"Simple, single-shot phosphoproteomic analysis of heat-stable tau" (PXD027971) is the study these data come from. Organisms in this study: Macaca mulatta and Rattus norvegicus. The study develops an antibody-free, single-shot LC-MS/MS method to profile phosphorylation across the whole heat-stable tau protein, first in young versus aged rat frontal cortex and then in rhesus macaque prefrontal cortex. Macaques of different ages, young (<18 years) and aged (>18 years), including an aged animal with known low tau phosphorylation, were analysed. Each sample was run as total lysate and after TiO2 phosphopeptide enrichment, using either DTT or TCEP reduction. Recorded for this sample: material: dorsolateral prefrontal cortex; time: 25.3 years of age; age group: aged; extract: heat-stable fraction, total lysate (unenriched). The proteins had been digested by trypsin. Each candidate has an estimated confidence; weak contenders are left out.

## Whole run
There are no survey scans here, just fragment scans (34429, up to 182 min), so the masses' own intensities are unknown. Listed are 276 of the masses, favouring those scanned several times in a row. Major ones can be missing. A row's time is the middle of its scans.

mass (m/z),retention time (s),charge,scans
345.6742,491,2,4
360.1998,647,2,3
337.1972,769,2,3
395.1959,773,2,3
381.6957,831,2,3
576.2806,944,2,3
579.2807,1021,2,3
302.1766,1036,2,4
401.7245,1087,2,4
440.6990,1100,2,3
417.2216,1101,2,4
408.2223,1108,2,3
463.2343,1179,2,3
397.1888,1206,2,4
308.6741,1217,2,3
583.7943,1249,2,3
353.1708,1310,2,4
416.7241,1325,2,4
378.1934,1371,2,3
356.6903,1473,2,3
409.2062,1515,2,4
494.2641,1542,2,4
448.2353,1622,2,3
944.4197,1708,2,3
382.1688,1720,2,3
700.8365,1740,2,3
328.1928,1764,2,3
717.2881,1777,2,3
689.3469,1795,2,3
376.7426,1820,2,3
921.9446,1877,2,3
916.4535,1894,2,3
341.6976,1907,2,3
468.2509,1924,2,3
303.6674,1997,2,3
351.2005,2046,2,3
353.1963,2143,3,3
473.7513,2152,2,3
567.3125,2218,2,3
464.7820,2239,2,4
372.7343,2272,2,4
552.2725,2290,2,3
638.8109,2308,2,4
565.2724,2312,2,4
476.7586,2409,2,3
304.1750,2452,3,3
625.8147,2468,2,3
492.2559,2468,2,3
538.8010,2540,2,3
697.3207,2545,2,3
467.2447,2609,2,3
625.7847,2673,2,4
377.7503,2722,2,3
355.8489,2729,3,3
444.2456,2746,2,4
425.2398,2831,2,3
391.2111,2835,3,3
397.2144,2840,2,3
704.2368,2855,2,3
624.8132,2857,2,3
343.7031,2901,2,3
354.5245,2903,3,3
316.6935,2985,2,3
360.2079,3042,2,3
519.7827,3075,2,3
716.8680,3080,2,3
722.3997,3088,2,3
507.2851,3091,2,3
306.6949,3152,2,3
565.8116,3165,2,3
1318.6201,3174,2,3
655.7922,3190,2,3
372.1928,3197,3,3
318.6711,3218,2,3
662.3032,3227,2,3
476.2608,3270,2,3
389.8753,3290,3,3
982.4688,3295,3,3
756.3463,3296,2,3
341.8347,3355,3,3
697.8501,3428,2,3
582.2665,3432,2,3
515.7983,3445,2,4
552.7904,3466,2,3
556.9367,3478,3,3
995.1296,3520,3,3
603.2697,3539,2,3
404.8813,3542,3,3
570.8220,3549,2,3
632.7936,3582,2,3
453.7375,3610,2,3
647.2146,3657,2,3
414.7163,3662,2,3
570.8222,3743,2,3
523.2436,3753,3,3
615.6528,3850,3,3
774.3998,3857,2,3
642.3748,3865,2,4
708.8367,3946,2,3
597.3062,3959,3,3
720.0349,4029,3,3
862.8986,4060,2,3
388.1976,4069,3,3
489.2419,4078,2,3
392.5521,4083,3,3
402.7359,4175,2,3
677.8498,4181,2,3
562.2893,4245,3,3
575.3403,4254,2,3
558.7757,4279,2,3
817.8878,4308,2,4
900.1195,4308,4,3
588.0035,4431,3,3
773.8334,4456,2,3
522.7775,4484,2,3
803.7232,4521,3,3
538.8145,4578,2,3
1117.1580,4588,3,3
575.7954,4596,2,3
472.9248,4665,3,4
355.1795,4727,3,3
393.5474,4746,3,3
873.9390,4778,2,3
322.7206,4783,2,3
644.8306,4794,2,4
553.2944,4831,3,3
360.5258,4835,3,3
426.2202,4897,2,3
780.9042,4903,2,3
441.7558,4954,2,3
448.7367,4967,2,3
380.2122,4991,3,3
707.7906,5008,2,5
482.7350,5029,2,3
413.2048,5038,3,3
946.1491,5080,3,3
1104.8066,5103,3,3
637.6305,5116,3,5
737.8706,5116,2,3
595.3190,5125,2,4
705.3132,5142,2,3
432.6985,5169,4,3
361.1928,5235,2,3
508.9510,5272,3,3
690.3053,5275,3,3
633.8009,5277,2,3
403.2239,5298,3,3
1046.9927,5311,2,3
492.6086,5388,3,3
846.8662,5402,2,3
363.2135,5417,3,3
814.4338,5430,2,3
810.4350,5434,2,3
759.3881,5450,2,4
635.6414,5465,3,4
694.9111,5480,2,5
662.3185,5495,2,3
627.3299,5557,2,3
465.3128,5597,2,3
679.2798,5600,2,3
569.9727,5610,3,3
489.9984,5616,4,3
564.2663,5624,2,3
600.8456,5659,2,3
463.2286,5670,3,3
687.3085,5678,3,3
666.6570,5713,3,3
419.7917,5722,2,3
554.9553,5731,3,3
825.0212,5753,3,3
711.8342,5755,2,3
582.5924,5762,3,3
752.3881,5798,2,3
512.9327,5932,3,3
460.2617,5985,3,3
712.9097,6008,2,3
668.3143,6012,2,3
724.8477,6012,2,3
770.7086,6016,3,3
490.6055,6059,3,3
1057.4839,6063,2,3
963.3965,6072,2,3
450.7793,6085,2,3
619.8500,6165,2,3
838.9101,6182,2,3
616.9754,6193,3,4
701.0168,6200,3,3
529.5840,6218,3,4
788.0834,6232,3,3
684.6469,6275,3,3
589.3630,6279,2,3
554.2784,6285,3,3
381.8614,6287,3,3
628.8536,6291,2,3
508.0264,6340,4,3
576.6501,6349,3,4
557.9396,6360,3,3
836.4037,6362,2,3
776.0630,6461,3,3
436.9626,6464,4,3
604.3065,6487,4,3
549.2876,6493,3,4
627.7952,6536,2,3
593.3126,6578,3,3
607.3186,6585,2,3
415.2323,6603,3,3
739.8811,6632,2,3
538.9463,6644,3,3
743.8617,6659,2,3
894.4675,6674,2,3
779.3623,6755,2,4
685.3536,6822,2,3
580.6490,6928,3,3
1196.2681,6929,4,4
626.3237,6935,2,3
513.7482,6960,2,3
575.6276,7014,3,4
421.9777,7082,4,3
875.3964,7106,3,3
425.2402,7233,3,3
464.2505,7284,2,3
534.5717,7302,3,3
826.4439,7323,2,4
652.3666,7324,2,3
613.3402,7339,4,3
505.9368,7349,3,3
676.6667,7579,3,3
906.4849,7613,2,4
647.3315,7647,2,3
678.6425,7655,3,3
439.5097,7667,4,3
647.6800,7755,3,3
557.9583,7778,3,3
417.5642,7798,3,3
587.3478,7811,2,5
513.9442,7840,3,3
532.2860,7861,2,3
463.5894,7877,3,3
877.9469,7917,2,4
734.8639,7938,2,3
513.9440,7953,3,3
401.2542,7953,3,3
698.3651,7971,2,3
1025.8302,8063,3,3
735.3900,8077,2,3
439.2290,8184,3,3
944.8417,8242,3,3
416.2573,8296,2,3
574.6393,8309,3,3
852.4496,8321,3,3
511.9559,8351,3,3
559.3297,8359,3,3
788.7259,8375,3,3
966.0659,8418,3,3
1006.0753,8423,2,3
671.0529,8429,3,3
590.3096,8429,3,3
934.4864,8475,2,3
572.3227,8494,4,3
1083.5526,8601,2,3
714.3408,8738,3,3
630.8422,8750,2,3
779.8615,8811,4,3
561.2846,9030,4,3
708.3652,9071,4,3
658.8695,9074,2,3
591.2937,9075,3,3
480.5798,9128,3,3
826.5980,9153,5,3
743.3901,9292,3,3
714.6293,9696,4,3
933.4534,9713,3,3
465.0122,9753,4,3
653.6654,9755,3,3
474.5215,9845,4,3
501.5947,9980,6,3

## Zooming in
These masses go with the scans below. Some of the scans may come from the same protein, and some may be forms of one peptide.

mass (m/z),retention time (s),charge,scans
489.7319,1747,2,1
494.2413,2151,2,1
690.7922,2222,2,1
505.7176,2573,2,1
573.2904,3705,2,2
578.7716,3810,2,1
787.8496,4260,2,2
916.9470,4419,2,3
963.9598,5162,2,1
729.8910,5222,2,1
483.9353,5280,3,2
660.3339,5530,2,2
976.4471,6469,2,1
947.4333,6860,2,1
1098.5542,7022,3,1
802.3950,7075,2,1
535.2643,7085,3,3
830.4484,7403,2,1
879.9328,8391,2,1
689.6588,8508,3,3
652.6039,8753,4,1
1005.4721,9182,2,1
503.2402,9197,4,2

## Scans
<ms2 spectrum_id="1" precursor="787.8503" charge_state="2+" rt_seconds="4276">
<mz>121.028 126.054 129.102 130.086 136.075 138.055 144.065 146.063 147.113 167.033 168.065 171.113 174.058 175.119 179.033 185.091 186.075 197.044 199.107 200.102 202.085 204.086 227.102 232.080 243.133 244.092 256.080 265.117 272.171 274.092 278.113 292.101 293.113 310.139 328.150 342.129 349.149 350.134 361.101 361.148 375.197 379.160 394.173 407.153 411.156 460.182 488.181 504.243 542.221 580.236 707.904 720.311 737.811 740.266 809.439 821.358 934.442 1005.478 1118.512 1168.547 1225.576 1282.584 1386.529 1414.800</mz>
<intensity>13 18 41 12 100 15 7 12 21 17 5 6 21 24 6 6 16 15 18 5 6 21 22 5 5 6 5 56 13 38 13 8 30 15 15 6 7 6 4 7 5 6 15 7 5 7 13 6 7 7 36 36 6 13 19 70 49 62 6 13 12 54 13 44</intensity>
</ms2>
Interpreted peaks: 175.119 [y1 +R], 375.197 [y3 +AE], 504.243 [y4 +E], 720.311 [y6 +SE], 821.358 [y7 +T], 934.442 [y8 +L], 1005.478 [y9 +A], 1168.547 [y10 +Y], 1225.576 [y11 +G], 1282.584 [y12 +G], 293.113 [b2 +YE], 350.134 [b3 +G], 407.153 [b4 +G], 265.117 [a2], 379.160 [a4], 244.092 [internal EGG], 278.113 [internal GGY], 349.149 [internal GGYA], 136.075 [imm Y]
Top candidate: YEGGYALTSEEAER
Certainty: firm, 99%
From: Caveolae associated protein 2 (CAVIN2, F7BLE8)

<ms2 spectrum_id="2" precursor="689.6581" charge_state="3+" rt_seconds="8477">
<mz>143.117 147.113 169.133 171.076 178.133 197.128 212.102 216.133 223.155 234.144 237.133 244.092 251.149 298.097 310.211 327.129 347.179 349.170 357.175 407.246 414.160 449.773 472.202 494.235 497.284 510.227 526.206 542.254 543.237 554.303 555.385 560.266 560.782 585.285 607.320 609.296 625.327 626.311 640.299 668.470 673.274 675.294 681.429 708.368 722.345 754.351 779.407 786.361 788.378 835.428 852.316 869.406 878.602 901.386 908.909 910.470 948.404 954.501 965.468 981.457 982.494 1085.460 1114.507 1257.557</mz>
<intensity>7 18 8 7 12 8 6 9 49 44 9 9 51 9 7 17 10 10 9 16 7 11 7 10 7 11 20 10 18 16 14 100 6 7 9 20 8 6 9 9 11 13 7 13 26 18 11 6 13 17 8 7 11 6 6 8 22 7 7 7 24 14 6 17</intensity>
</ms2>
Interpreted peaks: 147.113 [y1 +K], 234.144 [y2 +S], 349.170 [y3 +D], 560.266 [y5 +PN], 675.294 [y6 +D], 788.378 [y7 +I], 948.404 [y8 +C(+57.02)], 1085.460 [y9 +H], 543.237 [y9++], 908.909 [y15++], 251.149 [b2 +HL], 494.235 [b4 +NE], 607.320 [b5 +I], 722.345 [b6 +D], 835.428 [b7 +L], 982.494 [b8 +F], 640.299 [b10++ +HC(+57.02)], 754.351 [b12++ +ID], 216.133 [y2-H2O], 542.254 [y5-H2O], 347.179 [b3-H2O], 223.155 [a2], 954.501 [a8], 212.102 [internal PN], 244.092 [internal NE], 298.097 [internal HC(+57.02)], 327.129 [internal DPN], 357.175 [internal LNE], 414.160 [internal PNDS], 472.202 [internal NEID], 526.206 [internal HC(+57.02)ID]
Top candidate: HLNEIDLFHC(+57.02)IDPNDSK
Certainty: firm, 99%
From: Prostaglandin E synthase 3 (Ptges3, P83868, Rattus norvegicus)

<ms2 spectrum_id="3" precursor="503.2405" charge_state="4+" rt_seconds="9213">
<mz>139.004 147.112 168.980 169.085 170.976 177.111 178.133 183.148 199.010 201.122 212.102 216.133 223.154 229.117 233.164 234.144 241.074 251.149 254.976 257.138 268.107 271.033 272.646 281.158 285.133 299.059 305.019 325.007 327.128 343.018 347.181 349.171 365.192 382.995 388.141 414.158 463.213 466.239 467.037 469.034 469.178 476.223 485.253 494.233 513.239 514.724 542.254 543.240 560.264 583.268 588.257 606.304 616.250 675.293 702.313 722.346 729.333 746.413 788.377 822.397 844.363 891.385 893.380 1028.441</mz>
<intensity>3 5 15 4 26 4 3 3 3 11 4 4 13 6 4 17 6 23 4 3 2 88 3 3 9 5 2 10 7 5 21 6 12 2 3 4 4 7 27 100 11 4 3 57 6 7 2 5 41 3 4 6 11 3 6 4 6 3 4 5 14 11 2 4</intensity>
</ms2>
Against scan 2, the neutral mass is about 57.02 Da lighter. The peaks in common include scan 2's b4, b6, y1, y2, y3, y5, y6 and y7. Moved by the same mass, divided by the ion's charge: that scan's y8 to 891.385, y9 to 1028.441, y9++ to 514.724.
Interpreted peaks: 147.112 [y1 +K], 234.144 [y2 +S], 349.171 [y3 +D], 463.213 [y4 +N], 560.264 [y5 +P], 675.293 [y6 +D], 788.377 [y7 +I], 891.385 [y8 +C], 1028.441 [y9 +H], 514.724 [y9++], 588.257 [y10++ +F], 702.313 [y12++ +DL], 251.149 [b2 +HL], 365.192 [b3 +N], 494.233 [b4 +E], 722.346 [b6 +ID], 216.133 [y2-H2O], 542.254 [y5-H2O], 543.240 [y5-NH3], 347.181 [b3-H2O], 476.223 [b4-H2O], 223.154 [a2], 466.239 [a4], 327.128 [internal DPN], 388.141 [internal FHC], 414.158 [internal PNDS], 513.239 [internal DLFH]
Top candidate: HLNEIDLFHCIDPNDSK
Certainty: firm, 99%
From: Prostaglandin E synthase 3 (Ptges3, P83868, Rattus norvegicus)

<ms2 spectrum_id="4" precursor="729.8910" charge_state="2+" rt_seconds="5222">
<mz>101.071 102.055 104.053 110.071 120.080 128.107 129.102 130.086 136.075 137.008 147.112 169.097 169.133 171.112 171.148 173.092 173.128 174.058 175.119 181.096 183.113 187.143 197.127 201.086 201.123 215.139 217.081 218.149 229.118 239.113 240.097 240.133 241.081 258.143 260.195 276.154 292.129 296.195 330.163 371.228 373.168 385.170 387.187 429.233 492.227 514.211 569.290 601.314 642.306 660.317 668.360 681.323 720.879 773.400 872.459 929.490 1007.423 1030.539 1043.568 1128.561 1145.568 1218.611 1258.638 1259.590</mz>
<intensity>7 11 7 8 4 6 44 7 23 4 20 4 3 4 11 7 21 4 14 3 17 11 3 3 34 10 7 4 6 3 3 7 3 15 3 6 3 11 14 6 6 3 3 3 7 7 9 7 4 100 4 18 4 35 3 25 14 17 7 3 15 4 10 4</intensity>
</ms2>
Interpreted peaks: 147.112 [y1 +K], 276.154 [y2 +E], 492.227 [y4 +SE], 660.317 [y6 +PA], 773.400 [y7 +I], 929.490 [y9 +GV], 1030.539 [y10 +T], 1145.568 [y11 +D], 1258.638 [y12 +L], 201.123 [b2 +VT], 429.233 [b4 +LD], 129.102 [y1-H2O], 130.086 [y1-NH3], 258.143 [y2-H2O], 387.187 [y3-H2O], 642.306 [y6-H2O], 183.113 [b2-H2O], 296.195 [b3-H2O], 569.290 [b6-H2O], 668.360 [b7-H2O], 173.128 [a2], 720.879 [precursor-H2O++], 169.097 [internal PA], 187.143 [internal TL-CO], 197.127 [internal TL-H2O], 215.139 [internal TL], 217.081 [internal DT], 229.118 [internal LD], 330.163 [internal TLD], 371.228 [internal TGVI], 373.168 [internal DTGV], 385.170 [internal PASE], 514.211 [internal PASEE], 102.055 [imm E]
Top candidate: VTLDTGVIPASEEK
Certainty: firm, 99%
From: Eukaryotic translation initiation factor 5B (EIF5B, A0A5F7ZUP7)

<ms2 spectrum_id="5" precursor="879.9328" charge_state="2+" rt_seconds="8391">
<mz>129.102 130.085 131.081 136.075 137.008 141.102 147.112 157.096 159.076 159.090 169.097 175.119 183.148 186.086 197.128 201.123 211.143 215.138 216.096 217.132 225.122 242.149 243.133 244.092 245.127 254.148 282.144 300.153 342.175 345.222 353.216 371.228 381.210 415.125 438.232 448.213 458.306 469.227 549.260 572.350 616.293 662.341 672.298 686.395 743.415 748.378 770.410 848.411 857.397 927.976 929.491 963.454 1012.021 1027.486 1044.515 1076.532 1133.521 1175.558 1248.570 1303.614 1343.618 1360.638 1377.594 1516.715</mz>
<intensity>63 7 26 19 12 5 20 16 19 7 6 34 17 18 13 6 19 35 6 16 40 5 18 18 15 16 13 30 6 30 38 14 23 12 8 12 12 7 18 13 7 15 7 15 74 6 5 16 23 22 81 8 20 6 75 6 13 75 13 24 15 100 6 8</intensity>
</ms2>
Interpreted peaks: 175.119 [y1 +R], 345.222 [y3 +GL], 458.306 [y4 +L], 572.350 [y5 +N], 686.395 [y6 +N], 743.415 [y7 +G], 929.491 [y8 +W], 1044.515 [y9 +D], 1175.558 [y10 +M], 1303.614 [y11 +Q], 1360.638 [y12 +G], 1516.715 [y14 +GV], 243.133 [b2 +EL], 300.153 [b3 +G], 1027.486 [y9-NH3], 1343.618 [y12-NH3], 225.122 [b2-H2O], 282.144 [b3-H2O], 381.210 [b4-H2O], 438.232 [b5-H2O], 215.138 [a2], 129.102 [internal GV-CO], 157.096 [internal GV], 186.086 [internal GQ], 342.175 [internal NNL], 159.090 [imm W]
Top candidate: ELGVGQMDWGNNLGLR
Certainty: firm, 99%
From: Tankyrase 1 binding protein 1 (TNKS1BP1, F7E0V9)

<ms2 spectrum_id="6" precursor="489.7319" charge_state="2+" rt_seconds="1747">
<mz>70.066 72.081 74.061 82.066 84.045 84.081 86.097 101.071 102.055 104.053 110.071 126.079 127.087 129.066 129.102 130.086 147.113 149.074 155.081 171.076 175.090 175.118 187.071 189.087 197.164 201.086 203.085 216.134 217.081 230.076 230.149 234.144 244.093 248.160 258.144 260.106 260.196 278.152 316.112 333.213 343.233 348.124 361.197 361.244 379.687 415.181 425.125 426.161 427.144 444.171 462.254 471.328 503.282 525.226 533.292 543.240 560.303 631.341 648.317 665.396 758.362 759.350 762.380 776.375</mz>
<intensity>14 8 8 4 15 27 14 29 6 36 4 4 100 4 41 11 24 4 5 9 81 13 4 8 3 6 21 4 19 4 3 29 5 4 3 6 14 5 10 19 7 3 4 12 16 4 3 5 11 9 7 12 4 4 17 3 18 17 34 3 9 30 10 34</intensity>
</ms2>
Interpreted peaks: 147.113 [y1 +K], 248.160 [y2 +T], 503.282 [y5 +PSA], 560.303 [y6 +G], 631.341 [y7 +A], 762.380 [y8 +M], 217.081 [b2 +TD], 348.124 [b3 +M], 129.102 [y1-H2O], 130.086 [y1-NH3], 230.149 [y2-H2O], 74.061 [a1], 189.087 [a2], 70.066 [imm P], 84.081 [imm K-NH3], 104.053 [imm M]
Top candidate: TDMAGPSATK
Certainty: good, 95%
From: Carbonyl reductase (NADPH) (EGK_13265, A0A8J8XFZ1)
Further peaks fit a co-eluting peptide: AMQDAEVSK, 2+, precursor 489.73. Ions: 203.085 [b2], 234.144 [y2], 333.213 [y3], 462.254 [y4], 533.292 [y5], 648.317 [y6], 776.375 [y7]

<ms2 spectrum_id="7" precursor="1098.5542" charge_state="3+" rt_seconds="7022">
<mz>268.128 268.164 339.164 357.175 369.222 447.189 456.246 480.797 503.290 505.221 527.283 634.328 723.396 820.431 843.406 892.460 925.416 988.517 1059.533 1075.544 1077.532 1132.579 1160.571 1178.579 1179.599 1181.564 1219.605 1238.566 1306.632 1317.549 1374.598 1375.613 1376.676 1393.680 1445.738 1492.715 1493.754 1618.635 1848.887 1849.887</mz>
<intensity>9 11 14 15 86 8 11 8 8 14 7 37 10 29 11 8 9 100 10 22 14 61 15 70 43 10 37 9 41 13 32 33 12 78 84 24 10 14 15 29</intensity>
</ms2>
Interpreted peaks: 503.290 [y4], 634.328 [y5 +M], 820.431 [y7 +SV], 988.517 [y9 +PA], 1075.544 [y10 +S], 1132.579 [y11 +G], 1219.605 [y12 +S], 1306.632 [y13 +S], 1393.680 [y14 +S], 1492.715 [y15 +V], 1848.887 [y19], 1077.532 [b11], 1178.579 [b12 +T], 1445.738 [b15 +PVA], 1059.533 [b11-H2O], 1160.571 [b12-H2O], 892.460 [b19-H2O++], 268.164 [internal PVA], 357.175 [internal APTS], 1849.887 [y19 isotope]
Top candidate: KLSTTGSSDSITPVAPTSAVSSSGSPASVMTNIR
Certainty: good, 90%
From: TSC22 domain family protein 1 (TSC22D1, A0A1D5RDM4)

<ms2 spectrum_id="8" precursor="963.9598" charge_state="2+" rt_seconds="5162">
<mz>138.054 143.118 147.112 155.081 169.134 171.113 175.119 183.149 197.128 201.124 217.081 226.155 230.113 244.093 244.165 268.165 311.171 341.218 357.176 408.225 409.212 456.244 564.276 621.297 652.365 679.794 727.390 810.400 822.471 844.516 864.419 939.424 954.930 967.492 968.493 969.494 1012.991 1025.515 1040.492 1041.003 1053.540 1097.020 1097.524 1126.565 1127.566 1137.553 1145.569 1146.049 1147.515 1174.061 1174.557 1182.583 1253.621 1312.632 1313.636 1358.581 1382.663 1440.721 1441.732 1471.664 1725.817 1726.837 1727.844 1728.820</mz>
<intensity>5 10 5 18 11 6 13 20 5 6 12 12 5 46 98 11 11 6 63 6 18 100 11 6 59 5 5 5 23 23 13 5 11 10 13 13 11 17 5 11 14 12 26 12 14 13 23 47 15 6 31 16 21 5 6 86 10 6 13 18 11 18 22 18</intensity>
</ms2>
Interpreted peaks: 147.112 [y1 +K], 244.165 [y2 +P], 456.244 [y4 +PD], 652.365 [y6 +PV], 822.471 [y8 +GL], 1053.540 [y10 +C(+57.02)A], 1182.583 [y11 +E], 1253.621 [y12 +A], 1382.663 [y13 +E], 201.124 [b2 +VT], 1471.664 [b14], 226.155 [y2-H2O], 268.165 [internal GLP]
Top candidate: VTDTQEAEC(+57.02)AGLPVPDPK
Certainty: firm, 99%
From: Tetratricopeptide repeat protein 1 (TTC1, A0A1D5QJN7)

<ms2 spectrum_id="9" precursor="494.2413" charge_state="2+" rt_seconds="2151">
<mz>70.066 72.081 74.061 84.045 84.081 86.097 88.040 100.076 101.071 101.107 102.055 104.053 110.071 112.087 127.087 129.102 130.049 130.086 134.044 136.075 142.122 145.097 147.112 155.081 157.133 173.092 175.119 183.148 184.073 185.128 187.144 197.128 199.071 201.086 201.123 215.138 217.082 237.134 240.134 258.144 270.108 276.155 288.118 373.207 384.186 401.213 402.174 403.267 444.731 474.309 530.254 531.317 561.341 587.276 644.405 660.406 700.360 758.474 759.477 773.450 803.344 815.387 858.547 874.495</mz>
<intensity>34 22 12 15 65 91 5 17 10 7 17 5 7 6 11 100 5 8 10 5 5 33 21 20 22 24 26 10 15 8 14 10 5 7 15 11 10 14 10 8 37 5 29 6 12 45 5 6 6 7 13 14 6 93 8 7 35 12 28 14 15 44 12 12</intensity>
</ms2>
Interpreted peaks: 175.119 [y1 +R], 401.213 [y3 +PE], 530.254 [y4 +E], 700.360 [y6 +LG], 815.387 [y7 +D], 173.092 [b2 +AT], 288.118 [b3 +D], 384.186 [y3-NH3], 155.081 [b2-H2O], 270.108 [b3-H2O], 145.097 [a2], 199.071 [internal TD-H2O], 217.082 [internal TD], 70.066 [imm P], 74.061 [imm T], 84.045 [imm E-H2O], 86.097 [imm L/I], 88.040 [imm D], 102.055 [imm E], 112.087 [imm R-NH3]
Top candidate: ATDLGEPER
Certainty: firm, 99%
From: TSC22 domain family protein 1 (TSC22D1, A0A1D5RDM4)

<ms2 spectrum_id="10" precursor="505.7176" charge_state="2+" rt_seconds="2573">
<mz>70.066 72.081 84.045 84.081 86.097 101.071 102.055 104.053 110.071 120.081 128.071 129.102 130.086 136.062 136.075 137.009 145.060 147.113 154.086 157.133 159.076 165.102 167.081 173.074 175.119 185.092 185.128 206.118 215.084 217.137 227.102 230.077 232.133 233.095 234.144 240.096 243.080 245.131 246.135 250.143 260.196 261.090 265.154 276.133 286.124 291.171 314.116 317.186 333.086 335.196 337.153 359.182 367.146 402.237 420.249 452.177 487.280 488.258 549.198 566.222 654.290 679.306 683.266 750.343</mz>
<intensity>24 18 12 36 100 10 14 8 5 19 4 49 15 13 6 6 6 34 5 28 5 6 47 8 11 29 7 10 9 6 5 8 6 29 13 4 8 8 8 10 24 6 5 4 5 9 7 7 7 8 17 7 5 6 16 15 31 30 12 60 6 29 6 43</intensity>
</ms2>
Interpreted peaks: 147.113 [y1 +K], 234.144 [y2 +S], 337.153 [y3 +C], 452.177 [y4 +D], 566.222 [y5 +N], 679.306 [y6 +I], 750.343 [y7 +A], 261.090 [b2 +EM], 129.102 [y1-H2O], 130.086 [y1-NH3], 549.198 [y5-NH3], 243.080 [b2-H2O], 314.116 [b3-H2O], 102.055 [a1], 233.095 [a2], 157.133 [internal AI-CO], 185.128 [internal AI], 230.077 [internal ND], 333.086 [internal NDC], 84.045 [imm E-H2O], 84.081 [imm K-NH3], 86.097 [imm L/I], 104.053 [imm M]
Top candidate: EMAINDCSK
Certainty: firm, 99%
From: Tetratricopeptide repeat protein 1 (TTC1, A0A1D5QJN7)

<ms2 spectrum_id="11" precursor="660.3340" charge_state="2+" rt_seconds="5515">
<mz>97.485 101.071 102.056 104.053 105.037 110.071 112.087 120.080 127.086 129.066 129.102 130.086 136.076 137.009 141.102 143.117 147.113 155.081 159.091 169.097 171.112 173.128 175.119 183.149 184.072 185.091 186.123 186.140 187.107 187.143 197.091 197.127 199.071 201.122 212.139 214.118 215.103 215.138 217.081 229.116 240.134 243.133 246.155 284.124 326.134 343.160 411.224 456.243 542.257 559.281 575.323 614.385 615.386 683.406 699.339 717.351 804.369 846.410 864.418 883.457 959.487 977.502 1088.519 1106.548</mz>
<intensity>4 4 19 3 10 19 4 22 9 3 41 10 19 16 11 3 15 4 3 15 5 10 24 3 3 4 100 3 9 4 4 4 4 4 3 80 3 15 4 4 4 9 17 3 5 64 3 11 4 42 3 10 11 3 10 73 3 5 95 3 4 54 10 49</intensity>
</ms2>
Interpreted peaks: 175.119 [y1 +R], 246.155 [y2 +A], 559.281 [y5 +PSE], 717.351 [y7 +GT], 864.418 [y8 +F], 977.502 [y9 +L], 1106.548 [y10 +E], 214.118 [b2 +NV], 343.160 [b3 +E], 456.243 [b4 +L], 542.257 [y5-NH3], 699.339 [y7-H2O], 846.410 [y8-H2O], 959.487 [y9-H2O], 197.091 [b2-NH3], 326.134 [b3-NH3], 186.123 [a2], 185.091 [internal PS], 199.071 [internal SE-H2O], 201.122 [internal VE-CO], 215.138 [internal EL-CO], 217.081 [internal SE], 229.116 [internal VE], 243.133 [internal EL], 102.056 [imm E], 112.087 [imm R-NH3], 120.080 [imm F]
Top candidate: NVELFGTPSEAR
Certainty: firm, 99%
From: Tankyrase 1 binding protein 1 (TNKS1BP1, F7E0V9)

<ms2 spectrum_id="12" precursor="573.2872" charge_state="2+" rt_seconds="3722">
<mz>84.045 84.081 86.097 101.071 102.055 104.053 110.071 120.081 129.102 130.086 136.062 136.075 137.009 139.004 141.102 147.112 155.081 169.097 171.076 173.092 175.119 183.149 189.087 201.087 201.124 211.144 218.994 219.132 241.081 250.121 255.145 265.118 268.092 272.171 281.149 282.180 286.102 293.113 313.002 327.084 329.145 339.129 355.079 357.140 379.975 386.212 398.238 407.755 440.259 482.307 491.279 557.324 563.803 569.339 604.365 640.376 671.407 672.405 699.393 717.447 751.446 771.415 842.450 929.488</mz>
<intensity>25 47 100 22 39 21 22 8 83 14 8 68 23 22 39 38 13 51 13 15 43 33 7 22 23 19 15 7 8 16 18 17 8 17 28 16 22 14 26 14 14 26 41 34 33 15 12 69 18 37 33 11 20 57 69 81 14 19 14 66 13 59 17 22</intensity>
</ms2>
Interpreted peaks: 175.119 [y1 +R], 272.171 [y2 +P], 482.307 [y4 +PL], 569.339 [y5 +S], 640.376 [y6 +A], 771.415 [y7 +M], 386.212 [y7++], 842.450 [y8 +A], 929.488 [y9 +S], 255.145 [y2-NH3], 286.102 [b3-H2O], 357.140 [b4-H2O], 102.055 [a1], 189.087 [a2], 84.045 [imm E-H2O], 86.097 [imm L/I], 104.053 [imm M]
Top candidate: ESSAMASPLPR
Certainty: firm, 99%
From: Tankyrase 1 binding protein 1 (TNKS1BP1, F7E0V9)

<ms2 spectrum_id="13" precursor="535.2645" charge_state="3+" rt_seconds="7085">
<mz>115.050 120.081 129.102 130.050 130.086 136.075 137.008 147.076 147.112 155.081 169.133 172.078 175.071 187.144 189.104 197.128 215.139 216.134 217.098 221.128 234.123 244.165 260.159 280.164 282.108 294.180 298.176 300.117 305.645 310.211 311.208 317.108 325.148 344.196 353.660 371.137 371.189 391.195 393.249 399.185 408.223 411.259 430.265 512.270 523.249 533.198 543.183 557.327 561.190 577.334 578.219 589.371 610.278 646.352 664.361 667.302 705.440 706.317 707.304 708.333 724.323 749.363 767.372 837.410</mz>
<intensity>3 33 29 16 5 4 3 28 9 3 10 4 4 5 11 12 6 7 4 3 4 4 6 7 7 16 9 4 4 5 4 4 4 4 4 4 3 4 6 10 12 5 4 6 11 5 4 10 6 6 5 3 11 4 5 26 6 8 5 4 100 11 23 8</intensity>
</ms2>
Interpreted peaks: 147.112 [y1 +K], 294.180 [y2 +F], 408.223 [y3 +N], 523.249 [y4 +D], 610.278 [y5 +S], 305.645 [y5++], 667.302 [y6 +G], 724.323 [y7 +G], 837.410 [y8 +L], 216.134 [b2 +SK], 430.265 [b4 +LT], 577.334 [b5 +F], 664.361 [b6 +S], 767.372 [b7 +C], 129.102 [y1-H2O], 130.086 [y1-NH3], 391.195 [y3-NH3], 325.148 [y6-H2O++], 706.317 [y7-H2O], 707.304 [y7-NH3], 353.660 [y7-H2O++], 311.208 [b3-H2O], 280.164 [b5-H2O++], 646.352 [b6-H2O], 749.363 [b7-H2O], 115.050 [internal GG], 187.144 [internal LT-CO], 189.104 [internal CL-CO], 197.128 [internal LT-H2O], 215.139 [internal LT], 217.098 [internal CL], 317.108 [internal SDN], 120.081 [imm F]
Top candidate: SKLTFSCLGGSDNFK
Certainty: firm, 99%
From: Prostaglandin E synthase 3 (Ptges3, P83868, Rattus norvegicus)

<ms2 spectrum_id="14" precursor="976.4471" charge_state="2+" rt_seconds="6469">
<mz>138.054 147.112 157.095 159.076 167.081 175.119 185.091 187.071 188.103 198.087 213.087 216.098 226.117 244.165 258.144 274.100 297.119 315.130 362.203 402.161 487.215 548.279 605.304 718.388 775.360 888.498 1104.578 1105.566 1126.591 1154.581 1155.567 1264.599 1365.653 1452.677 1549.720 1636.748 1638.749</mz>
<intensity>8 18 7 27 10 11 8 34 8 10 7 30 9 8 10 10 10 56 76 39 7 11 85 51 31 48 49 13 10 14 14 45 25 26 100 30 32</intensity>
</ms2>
Interpreted peaks: 147.112 [y1 +K], 362.203 [y3 +SQ], 548.279 [y4 +W], 605.304 [y5 +G], 718.388 [y6 +L], 888.498 [y8 +GL], 1104.578 [y10 +SE], 1264.599 [y11 +C(+57.02)], 1365.653 [y12 +T], 1452.677 [y13 +S], 1549.720 [y14 +P], 775.360 [y14++], 1636.748 [y15 +S], 187.071 [b2 +DA], 315.130 [b3 +Q], 402.161 [b4 +S], 258.144 [y2-NH3], 297.119 [b3-H2O], 159.076 [a2], 157.095 [internal SP-CO], 167.081 [internal SP-H2O], 185.091 [internal SP], 188.103 [internal QS-CO], 198.087 [internal QS-H2O], 216.098 [internal QS]
Top candidate: DAQSPSTC(+57.02)SEGLLGWSQK at M+1
Certainty: firm, 99%
From: Tankyrase 1 binding protein 1 (TNKS1BP1, F7E0V9)

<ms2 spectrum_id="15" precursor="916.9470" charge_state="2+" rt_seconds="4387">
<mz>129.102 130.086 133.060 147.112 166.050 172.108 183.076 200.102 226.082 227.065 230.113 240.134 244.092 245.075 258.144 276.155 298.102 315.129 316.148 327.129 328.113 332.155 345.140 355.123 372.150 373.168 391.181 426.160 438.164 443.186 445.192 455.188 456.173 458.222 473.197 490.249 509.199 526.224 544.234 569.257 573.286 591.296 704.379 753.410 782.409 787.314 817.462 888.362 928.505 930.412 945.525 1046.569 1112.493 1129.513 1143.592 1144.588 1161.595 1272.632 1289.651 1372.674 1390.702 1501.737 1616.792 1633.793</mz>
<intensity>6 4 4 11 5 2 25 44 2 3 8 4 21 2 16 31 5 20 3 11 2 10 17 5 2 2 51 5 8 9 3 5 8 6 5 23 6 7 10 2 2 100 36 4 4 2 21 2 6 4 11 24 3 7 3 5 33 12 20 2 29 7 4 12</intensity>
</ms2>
Interpreted peaks: no ion series assigned
Top candidate: no peptide assigned

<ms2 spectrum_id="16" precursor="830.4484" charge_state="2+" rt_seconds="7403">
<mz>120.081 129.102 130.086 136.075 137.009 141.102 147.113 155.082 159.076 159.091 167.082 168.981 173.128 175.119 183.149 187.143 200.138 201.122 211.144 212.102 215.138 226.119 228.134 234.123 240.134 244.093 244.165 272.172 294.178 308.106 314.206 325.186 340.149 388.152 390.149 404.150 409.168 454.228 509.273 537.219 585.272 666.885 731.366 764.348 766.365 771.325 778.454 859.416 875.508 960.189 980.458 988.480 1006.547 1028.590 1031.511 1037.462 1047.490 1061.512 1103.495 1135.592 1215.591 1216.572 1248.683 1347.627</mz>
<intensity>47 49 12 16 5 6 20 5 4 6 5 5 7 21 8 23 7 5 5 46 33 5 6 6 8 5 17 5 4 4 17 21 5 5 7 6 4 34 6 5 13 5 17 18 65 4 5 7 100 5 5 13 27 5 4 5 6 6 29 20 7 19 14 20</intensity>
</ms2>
Interpreted peaks: 175.119 [y1 +R], 272.172 [y2 +P], 778.454 [y8], 875.508 [y9 +P], 1006.547 [y10 +M], 1135.592 [y11 +E], 1248.683 [y12 +L], 201.122 [b2 +SI], 173.128 [a2], 226.119 [internal AGP], 240.134 [internal PAA], 325.186 [internal IPN], 454.228 [internal PNLE], 585.272 [internal PNLEM]
Top candidate: SIPNLEMPPAAGPLPR
Certainty: firm, 99%
From: Sickle tail protein homolog isoform 3 (KIAA1217, I0FTG0)

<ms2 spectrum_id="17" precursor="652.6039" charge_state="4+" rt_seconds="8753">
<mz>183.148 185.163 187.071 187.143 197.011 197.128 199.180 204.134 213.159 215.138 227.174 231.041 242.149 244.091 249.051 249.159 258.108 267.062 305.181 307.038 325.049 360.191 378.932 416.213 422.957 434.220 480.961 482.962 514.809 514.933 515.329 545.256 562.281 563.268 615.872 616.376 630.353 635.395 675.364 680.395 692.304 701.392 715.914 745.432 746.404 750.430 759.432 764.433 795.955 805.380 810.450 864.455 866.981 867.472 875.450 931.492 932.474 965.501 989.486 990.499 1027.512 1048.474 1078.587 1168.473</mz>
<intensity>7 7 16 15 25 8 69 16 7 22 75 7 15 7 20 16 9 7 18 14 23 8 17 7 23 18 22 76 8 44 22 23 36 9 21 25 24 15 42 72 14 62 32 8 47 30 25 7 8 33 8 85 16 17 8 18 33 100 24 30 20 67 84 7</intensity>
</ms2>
Interpreted peaks: 204.134 [y2 +GK], 305.181 [y3 +T], 434.220 [y4 +E], 562.281 [y5 +Q], 675.364 [y6 +I], 746.404 [y7 +A], 875.450 [y8 +E], 932.474 [y9 +G], 989.486 [y10 +G], 615.872 [b11++], 680.395 [b12++ +E], 715.914 [b13++ +A], 759.432 [b14++ +S], 866.981 [b17++ +TGG], 931.492 [b18++ +E], 416.213 [y4-H2O], 545.256 [y5-NH3], 990.499 [y20-NH3++], 750.430 [b14-H2O++], 1078.587 [b21-H2O++], 244.091 [internal GGE], 258.108 [internal GEA], 616.376 [b11++ isotope]
Top candidate: RPLPFAPRPVVEASTGGEAIQETGK
Certainty: firm, 99%
From: Tankyrase 1 binding protein 1 (TNKS1BP1, F7E0V9)

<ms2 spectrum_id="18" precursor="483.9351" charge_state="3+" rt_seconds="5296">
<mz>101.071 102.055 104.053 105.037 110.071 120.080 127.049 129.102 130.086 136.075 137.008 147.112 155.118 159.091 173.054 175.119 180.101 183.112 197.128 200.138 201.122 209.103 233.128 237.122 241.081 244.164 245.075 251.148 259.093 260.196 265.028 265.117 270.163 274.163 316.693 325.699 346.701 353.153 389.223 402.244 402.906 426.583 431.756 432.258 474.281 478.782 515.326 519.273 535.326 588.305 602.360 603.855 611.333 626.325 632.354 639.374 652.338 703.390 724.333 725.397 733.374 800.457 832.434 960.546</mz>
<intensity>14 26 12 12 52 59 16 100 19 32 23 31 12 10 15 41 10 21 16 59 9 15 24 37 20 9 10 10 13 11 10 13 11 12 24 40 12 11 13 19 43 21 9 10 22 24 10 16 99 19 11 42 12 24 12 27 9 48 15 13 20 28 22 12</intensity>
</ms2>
Interpreted peaks: 175.119 [y1 +R], 402.244 [y3 +VQ], 515.326 [y4 +L], 602.360 [y5 +S], 800.457 [y7 +PT], 478.782 [y8++ +R], 535.326 [y9++ +L], 603.855 [y10++ +H], 402.906 [y10+++], 639.374 [y11++ +A], 426.583 [y11+++], 173.054 [b2 +GD], 725.397 [precursor++], 101.071 [imm Q], 110.071 [imm H]
Top candidate: GDAHLRPTSLVQR
Certainty: firm, 99%
From: Tankyrase 1 binding protein 1 (TNKS1BP1, F7E0V9)

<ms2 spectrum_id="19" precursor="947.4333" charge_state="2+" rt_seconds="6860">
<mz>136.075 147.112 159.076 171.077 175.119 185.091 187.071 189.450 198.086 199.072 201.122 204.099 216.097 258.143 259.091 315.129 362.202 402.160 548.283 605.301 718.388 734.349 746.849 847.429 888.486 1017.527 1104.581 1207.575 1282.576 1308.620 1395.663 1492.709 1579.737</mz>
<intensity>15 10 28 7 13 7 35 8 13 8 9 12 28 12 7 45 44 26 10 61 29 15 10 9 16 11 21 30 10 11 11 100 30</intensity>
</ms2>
Interpreted peaks: 147.112 [y1 +K], 362.202 [y3 +SQ], 548.283 [y4 +W], 605.301 [y5 +G], 718.388 [y6 +L], 888.486 [y8 +GL], 1017.527 [y9 +E], 1104.581 [y10 +S], 1207.575 [y11 +C], 1308.620 [y12 +T], 1395.663 [y13 +S], 1492.709 [y14 +P], 746.849 [y14++], 1579.737 [y15 +S], 187.071 [b2 +DA], 315.129 [b3 +Q], 402.160 [b4 +S], 258.143 [y2-NH3], 159.076 [a2], 185.091 [internal SP], 198.086 [internal QS-H2O], 216.097 [internal QS]
Top candidate: DAQSPSTCSEGLLGWSQK
Certainty: firm, 99%
From: Tankyrase 1 binding protein 1 (TNKS1BP1, F7E0V9)

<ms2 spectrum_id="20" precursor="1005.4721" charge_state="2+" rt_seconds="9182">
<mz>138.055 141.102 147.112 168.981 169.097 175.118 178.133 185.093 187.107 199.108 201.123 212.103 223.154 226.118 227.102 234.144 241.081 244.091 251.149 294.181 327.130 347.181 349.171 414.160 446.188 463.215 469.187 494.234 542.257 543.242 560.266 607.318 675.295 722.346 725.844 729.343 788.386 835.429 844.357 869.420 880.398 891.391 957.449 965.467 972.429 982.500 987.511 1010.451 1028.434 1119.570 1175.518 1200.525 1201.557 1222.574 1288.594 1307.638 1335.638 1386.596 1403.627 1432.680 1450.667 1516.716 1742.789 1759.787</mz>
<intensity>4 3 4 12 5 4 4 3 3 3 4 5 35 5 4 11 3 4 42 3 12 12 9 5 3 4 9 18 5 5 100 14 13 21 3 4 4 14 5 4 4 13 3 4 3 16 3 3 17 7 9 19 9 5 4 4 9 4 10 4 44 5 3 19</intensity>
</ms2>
The same neutral mass as scan 3, in a different charge state. Recurring here: scan 3's y2, y3, y4, y5, y6, y7, y8 and y9.
Interpreted peaks: 147.112 [y1 +K], 234.144 [y2 +S], 349.171 [y3 +D], 463.215 [y4 +N], 560.266 [y5 +P], 675.295 [y6 +D], 788.386 [y7 +I], 891.391 [y8 +C], 1028.434 [y9 +H], 1175.518 [y10 +F], 1288.594 [y11 +L], 1403.627 [y12 +D], 1516.716 [y13 +I], 1759.787 [y15 +NE], 880.398 [y15++], 251.149 [b2 +HL], 494.234 [b4 +NE], 607.318 [b5 +I], 722.346 [b6 +D], 835.429 [b7 +L], 982.500 [b8 +F], 1119.570 [b9 +H], 1222.574 [b10 +C], 1335.638 [b11 +I], 1450.667 [b12 +D], 725.844 [b12++], 446.188 [y4-NH3], 542.257 [y5-H2O], 543.242 [y5-NH3], 1010.451 [y9-H2O], 1386.596 [y12-NH3], 1742.789 [y15-NH3], 347.181 [b3-H2O], 965.467 [b8-NH3], 1432.680 [b12-H2O], 223.154 [a2], 212.103 [internal PN], 244.091 [internal NE], 327.130 [internal DPN], 414.160 [internal PNDS], 469.187 [internal HCID]
Top candidate: HLNEIDLFHCIDPNDSK
Certainty: firm, 99%
From: Prostaglandin E synthase 3 (Ptges3, P83868, Rattus norvegicus)

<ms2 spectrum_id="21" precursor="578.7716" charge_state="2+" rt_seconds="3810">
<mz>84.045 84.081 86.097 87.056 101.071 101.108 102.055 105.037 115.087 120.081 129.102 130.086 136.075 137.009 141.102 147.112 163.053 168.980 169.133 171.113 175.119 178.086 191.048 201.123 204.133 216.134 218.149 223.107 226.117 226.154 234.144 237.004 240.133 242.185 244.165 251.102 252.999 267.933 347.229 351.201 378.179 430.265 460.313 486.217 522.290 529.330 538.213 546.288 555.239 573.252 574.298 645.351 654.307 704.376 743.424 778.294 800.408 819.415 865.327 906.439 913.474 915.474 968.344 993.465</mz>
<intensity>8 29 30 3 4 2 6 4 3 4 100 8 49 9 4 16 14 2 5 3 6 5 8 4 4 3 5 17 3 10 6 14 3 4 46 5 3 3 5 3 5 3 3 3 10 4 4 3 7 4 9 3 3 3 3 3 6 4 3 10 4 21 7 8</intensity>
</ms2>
Interpreted peaks: 147.112 [y1 +K], 234.144 [y2 +S], 347.229 [y3 +L], 460.313 [y4 +L], 704.376 [y6 +ED], 819.415 [y7 +D], 906.439 [y8 +S], 993.465 [y9 +S], 251.102 [b2 +YS], 129.102 [y1-H2O], 130.086 [y1-NH3], 216.134 [y2-H2O], 223.107 [a2], 84.045 [imm E-H2O], 84.081 [imm K-NH3], 86.097 [imm L/I], 101.108 [imm K], 102.055 [imm E], 136.075 [imm Y]
Top candidate: YSSDEDLLSK
Certainty: firm, 99%
From: Allograft inflammatory factor 1 (AIF1, Q5TM25)

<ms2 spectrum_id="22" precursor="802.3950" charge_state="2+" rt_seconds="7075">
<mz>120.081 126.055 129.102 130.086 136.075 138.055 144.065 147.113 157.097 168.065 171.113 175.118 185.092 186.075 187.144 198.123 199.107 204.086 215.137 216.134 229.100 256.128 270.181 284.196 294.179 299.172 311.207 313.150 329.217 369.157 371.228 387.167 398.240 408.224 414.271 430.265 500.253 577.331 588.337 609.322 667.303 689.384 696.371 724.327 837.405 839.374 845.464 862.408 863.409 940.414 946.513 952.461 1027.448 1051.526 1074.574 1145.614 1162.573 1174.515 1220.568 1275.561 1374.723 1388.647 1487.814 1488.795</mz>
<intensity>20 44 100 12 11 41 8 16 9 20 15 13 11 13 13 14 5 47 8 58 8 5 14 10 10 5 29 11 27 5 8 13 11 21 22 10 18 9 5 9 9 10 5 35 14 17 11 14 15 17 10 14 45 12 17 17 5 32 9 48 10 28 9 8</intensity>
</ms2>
Same neutral mass as scan 13, in a different charge state and at about the same time. Recurring here: that scan's b4, b5, y1, y2, y3, y6, y7 and y8.
Interpreted peaks: 147.113 [y1 +K], 294.179 [y2 +F], 408.224 [y3 +N], 667.303 [y6 +GSD], 724.327 [y7 +G], 837.405 [y8 +L], 940.414 [y9 +C], 1027.448 [y10 +S], 1174.515 [y11 +F], 1275.561 [y12 +T], 1388.647 [y13 +L], 216.134 [b2 +SK], 329.217 [b3 +L], 430.265 [b4 +T], 577.331 [b5 +F], 129.102 [y1-H2O], 130.086 [y1-NH3], 198.123 [b2-H2O], 199.107 [b2-NH3], 311.207 [b3-H2O], 171.113 [internal LG], 187.144 [internal LT-CO], 215.137 [internal LT], 120.081 [imm F]
Top candidate: SKLTFSCLGGSDNFK
Certainty: firm, 99%
From: Prostaglandin E synthase 3 (Ptges3, P83868, Rattus norvegicus)

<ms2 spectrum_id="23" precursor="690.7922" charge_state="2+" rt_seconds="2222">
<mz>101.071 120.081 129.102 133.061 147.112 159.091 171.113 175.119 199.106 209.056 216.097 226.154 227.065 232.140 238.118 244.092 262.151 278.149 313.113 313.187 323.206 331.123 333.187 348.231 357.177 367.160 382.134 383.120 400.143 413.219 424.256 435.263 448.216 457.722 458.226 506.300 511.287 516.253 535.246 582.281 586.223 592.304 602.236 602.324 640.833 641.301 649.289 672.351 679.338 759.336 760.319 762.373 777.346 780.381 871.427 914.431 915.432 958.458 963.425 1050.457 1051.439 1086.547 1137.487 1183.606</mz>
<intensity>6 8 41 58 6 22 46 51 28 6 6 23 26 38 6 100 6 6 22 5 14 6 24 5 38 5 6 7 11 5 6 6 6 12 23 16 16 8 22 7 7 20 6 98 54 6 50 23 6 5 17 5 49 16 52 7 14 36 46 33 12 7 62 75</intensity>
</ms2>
Interpreted peaks: 175.119 [y1 +R], 262.151 [y2 +S], 333.187 [y3 +A], 448.216 [y4 +D], 535.246 [y5 +S], 649.289 [y6 +N], 777.346 [y7 +Q], 963.425 [y8 +W], 1050.457 [y9 +S], 1137.487 [y10 +S], 244.092 [b2 +DQ], 331.123 [b3 +S], 759.336 [y7-H2O], 760.319 [y7-NH3], 227.065 [b2-NH3], 313.113 [b3-H2O], 400.143 [b4-H2O], 586.223 [b5-H2O], 216.097 [a2], 101.071 [imm Q], 159.091 [imm W]
Top candidate: DQSSWQNSDASR
Certainty: firm, 99%
From: Tankyrase 1 binding protein 1 (TNKS1BP1, F7E0V9)

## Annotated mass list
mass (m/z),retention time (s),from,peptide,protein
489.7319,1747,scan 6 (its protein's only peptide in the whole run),TDMAGPSATK,Carbonyl reductase (NADPH) (A0A8J8XFZ1) (rests on one peptide)
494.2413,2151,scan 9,ATDLGEPER,TSC22D1
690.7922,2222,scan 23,DQSSWQNSDASR,TNKS1BP1
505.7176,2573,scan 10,EMAINDCSK,TTC1
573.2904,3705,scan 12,ESSAMASPLPR,TNKS1BP1
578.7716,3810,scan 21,YSSDEDLLSK,AIF1
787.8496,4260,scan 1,YEGGYALTSEEAER,CAVIN2
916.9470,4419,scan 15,no label,-
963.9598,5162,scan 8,VTDTQEAEC(+57.02)AGLPVPDPK,TTC1
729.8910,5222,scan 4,VTLDTGVIPASEEK,EIF5B
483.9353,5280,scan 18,GDAHLRPTSLVQR,TNKS1BP1
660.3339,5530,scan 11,NVELFGTPSEAR,TNKS1BP1
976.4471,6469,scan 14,DAQSPSTC(+57.02)SEGLLGWSQK at M+1,TNKS1BP1
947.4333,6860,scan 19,DAQSPSTCSEGLLGWSQK,TNKS1BP1
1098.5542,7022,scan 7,KLSTTGSSDSITPVAPTSAVSSSGSPASVMTNIR,TSC22D1
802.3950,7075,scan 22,SKLTFSCLGGSDNFK,Ptges3
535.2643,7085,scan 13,SKLTFSCLGGSDNFK,Ptges3
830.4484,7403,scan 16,SIPNLEMPPAAGPLPR,Sickle tail protein homolog isoform 3 (I0FTG0)
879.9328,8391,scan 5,ELGVGQMDWGNNLGLR,TNKS1BP1
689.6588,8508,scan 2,HLNEIDLFHC(+57.02)IDPNDSK,Ptges3
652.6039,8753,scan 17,RPLPFAPRPVVEASTGGEAIQETGK,TNKS1BP1
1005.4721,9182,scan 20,HLNEIDLFHCIDPNDSK,Ptges3
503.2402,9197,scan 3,HLNEIDLFHCIDPNDSK,Ptges3

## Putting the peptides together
- Scans 2, 3, 13, 20 and 22: 2 peptides of Prostaglandin E synthase 3 (Ptges3, P83868, Rattus norvegicus). These scans cover residues 34-65 of its 160 residues.
- Scans 5, 11, 12, 14, 17, 18, 19 and 23: 7 peptides of Tankyrase 1 binding protein 1 (TNKS1BP1, F7E0V9). These scans cover residues 8-18, 95-119, 414-426, 711-728, 1046-1057, 1305-1320 and 1354-1365 of its 1731 residues.
- Scans 7 and 9: 2 peptides of TSC22 domain family protein 1 (TSC22D1, A0A1D5RDM4). These scans cover residues 162-170 and 261-294 of its 1066 residues.
- Scans 8 and 10: 2 peptides of Tetratricopeptide repeat protein 1 (TTC1, A0A1D5QJN7). These scans cover residues 20-37 and 172-180 of its 302 residues.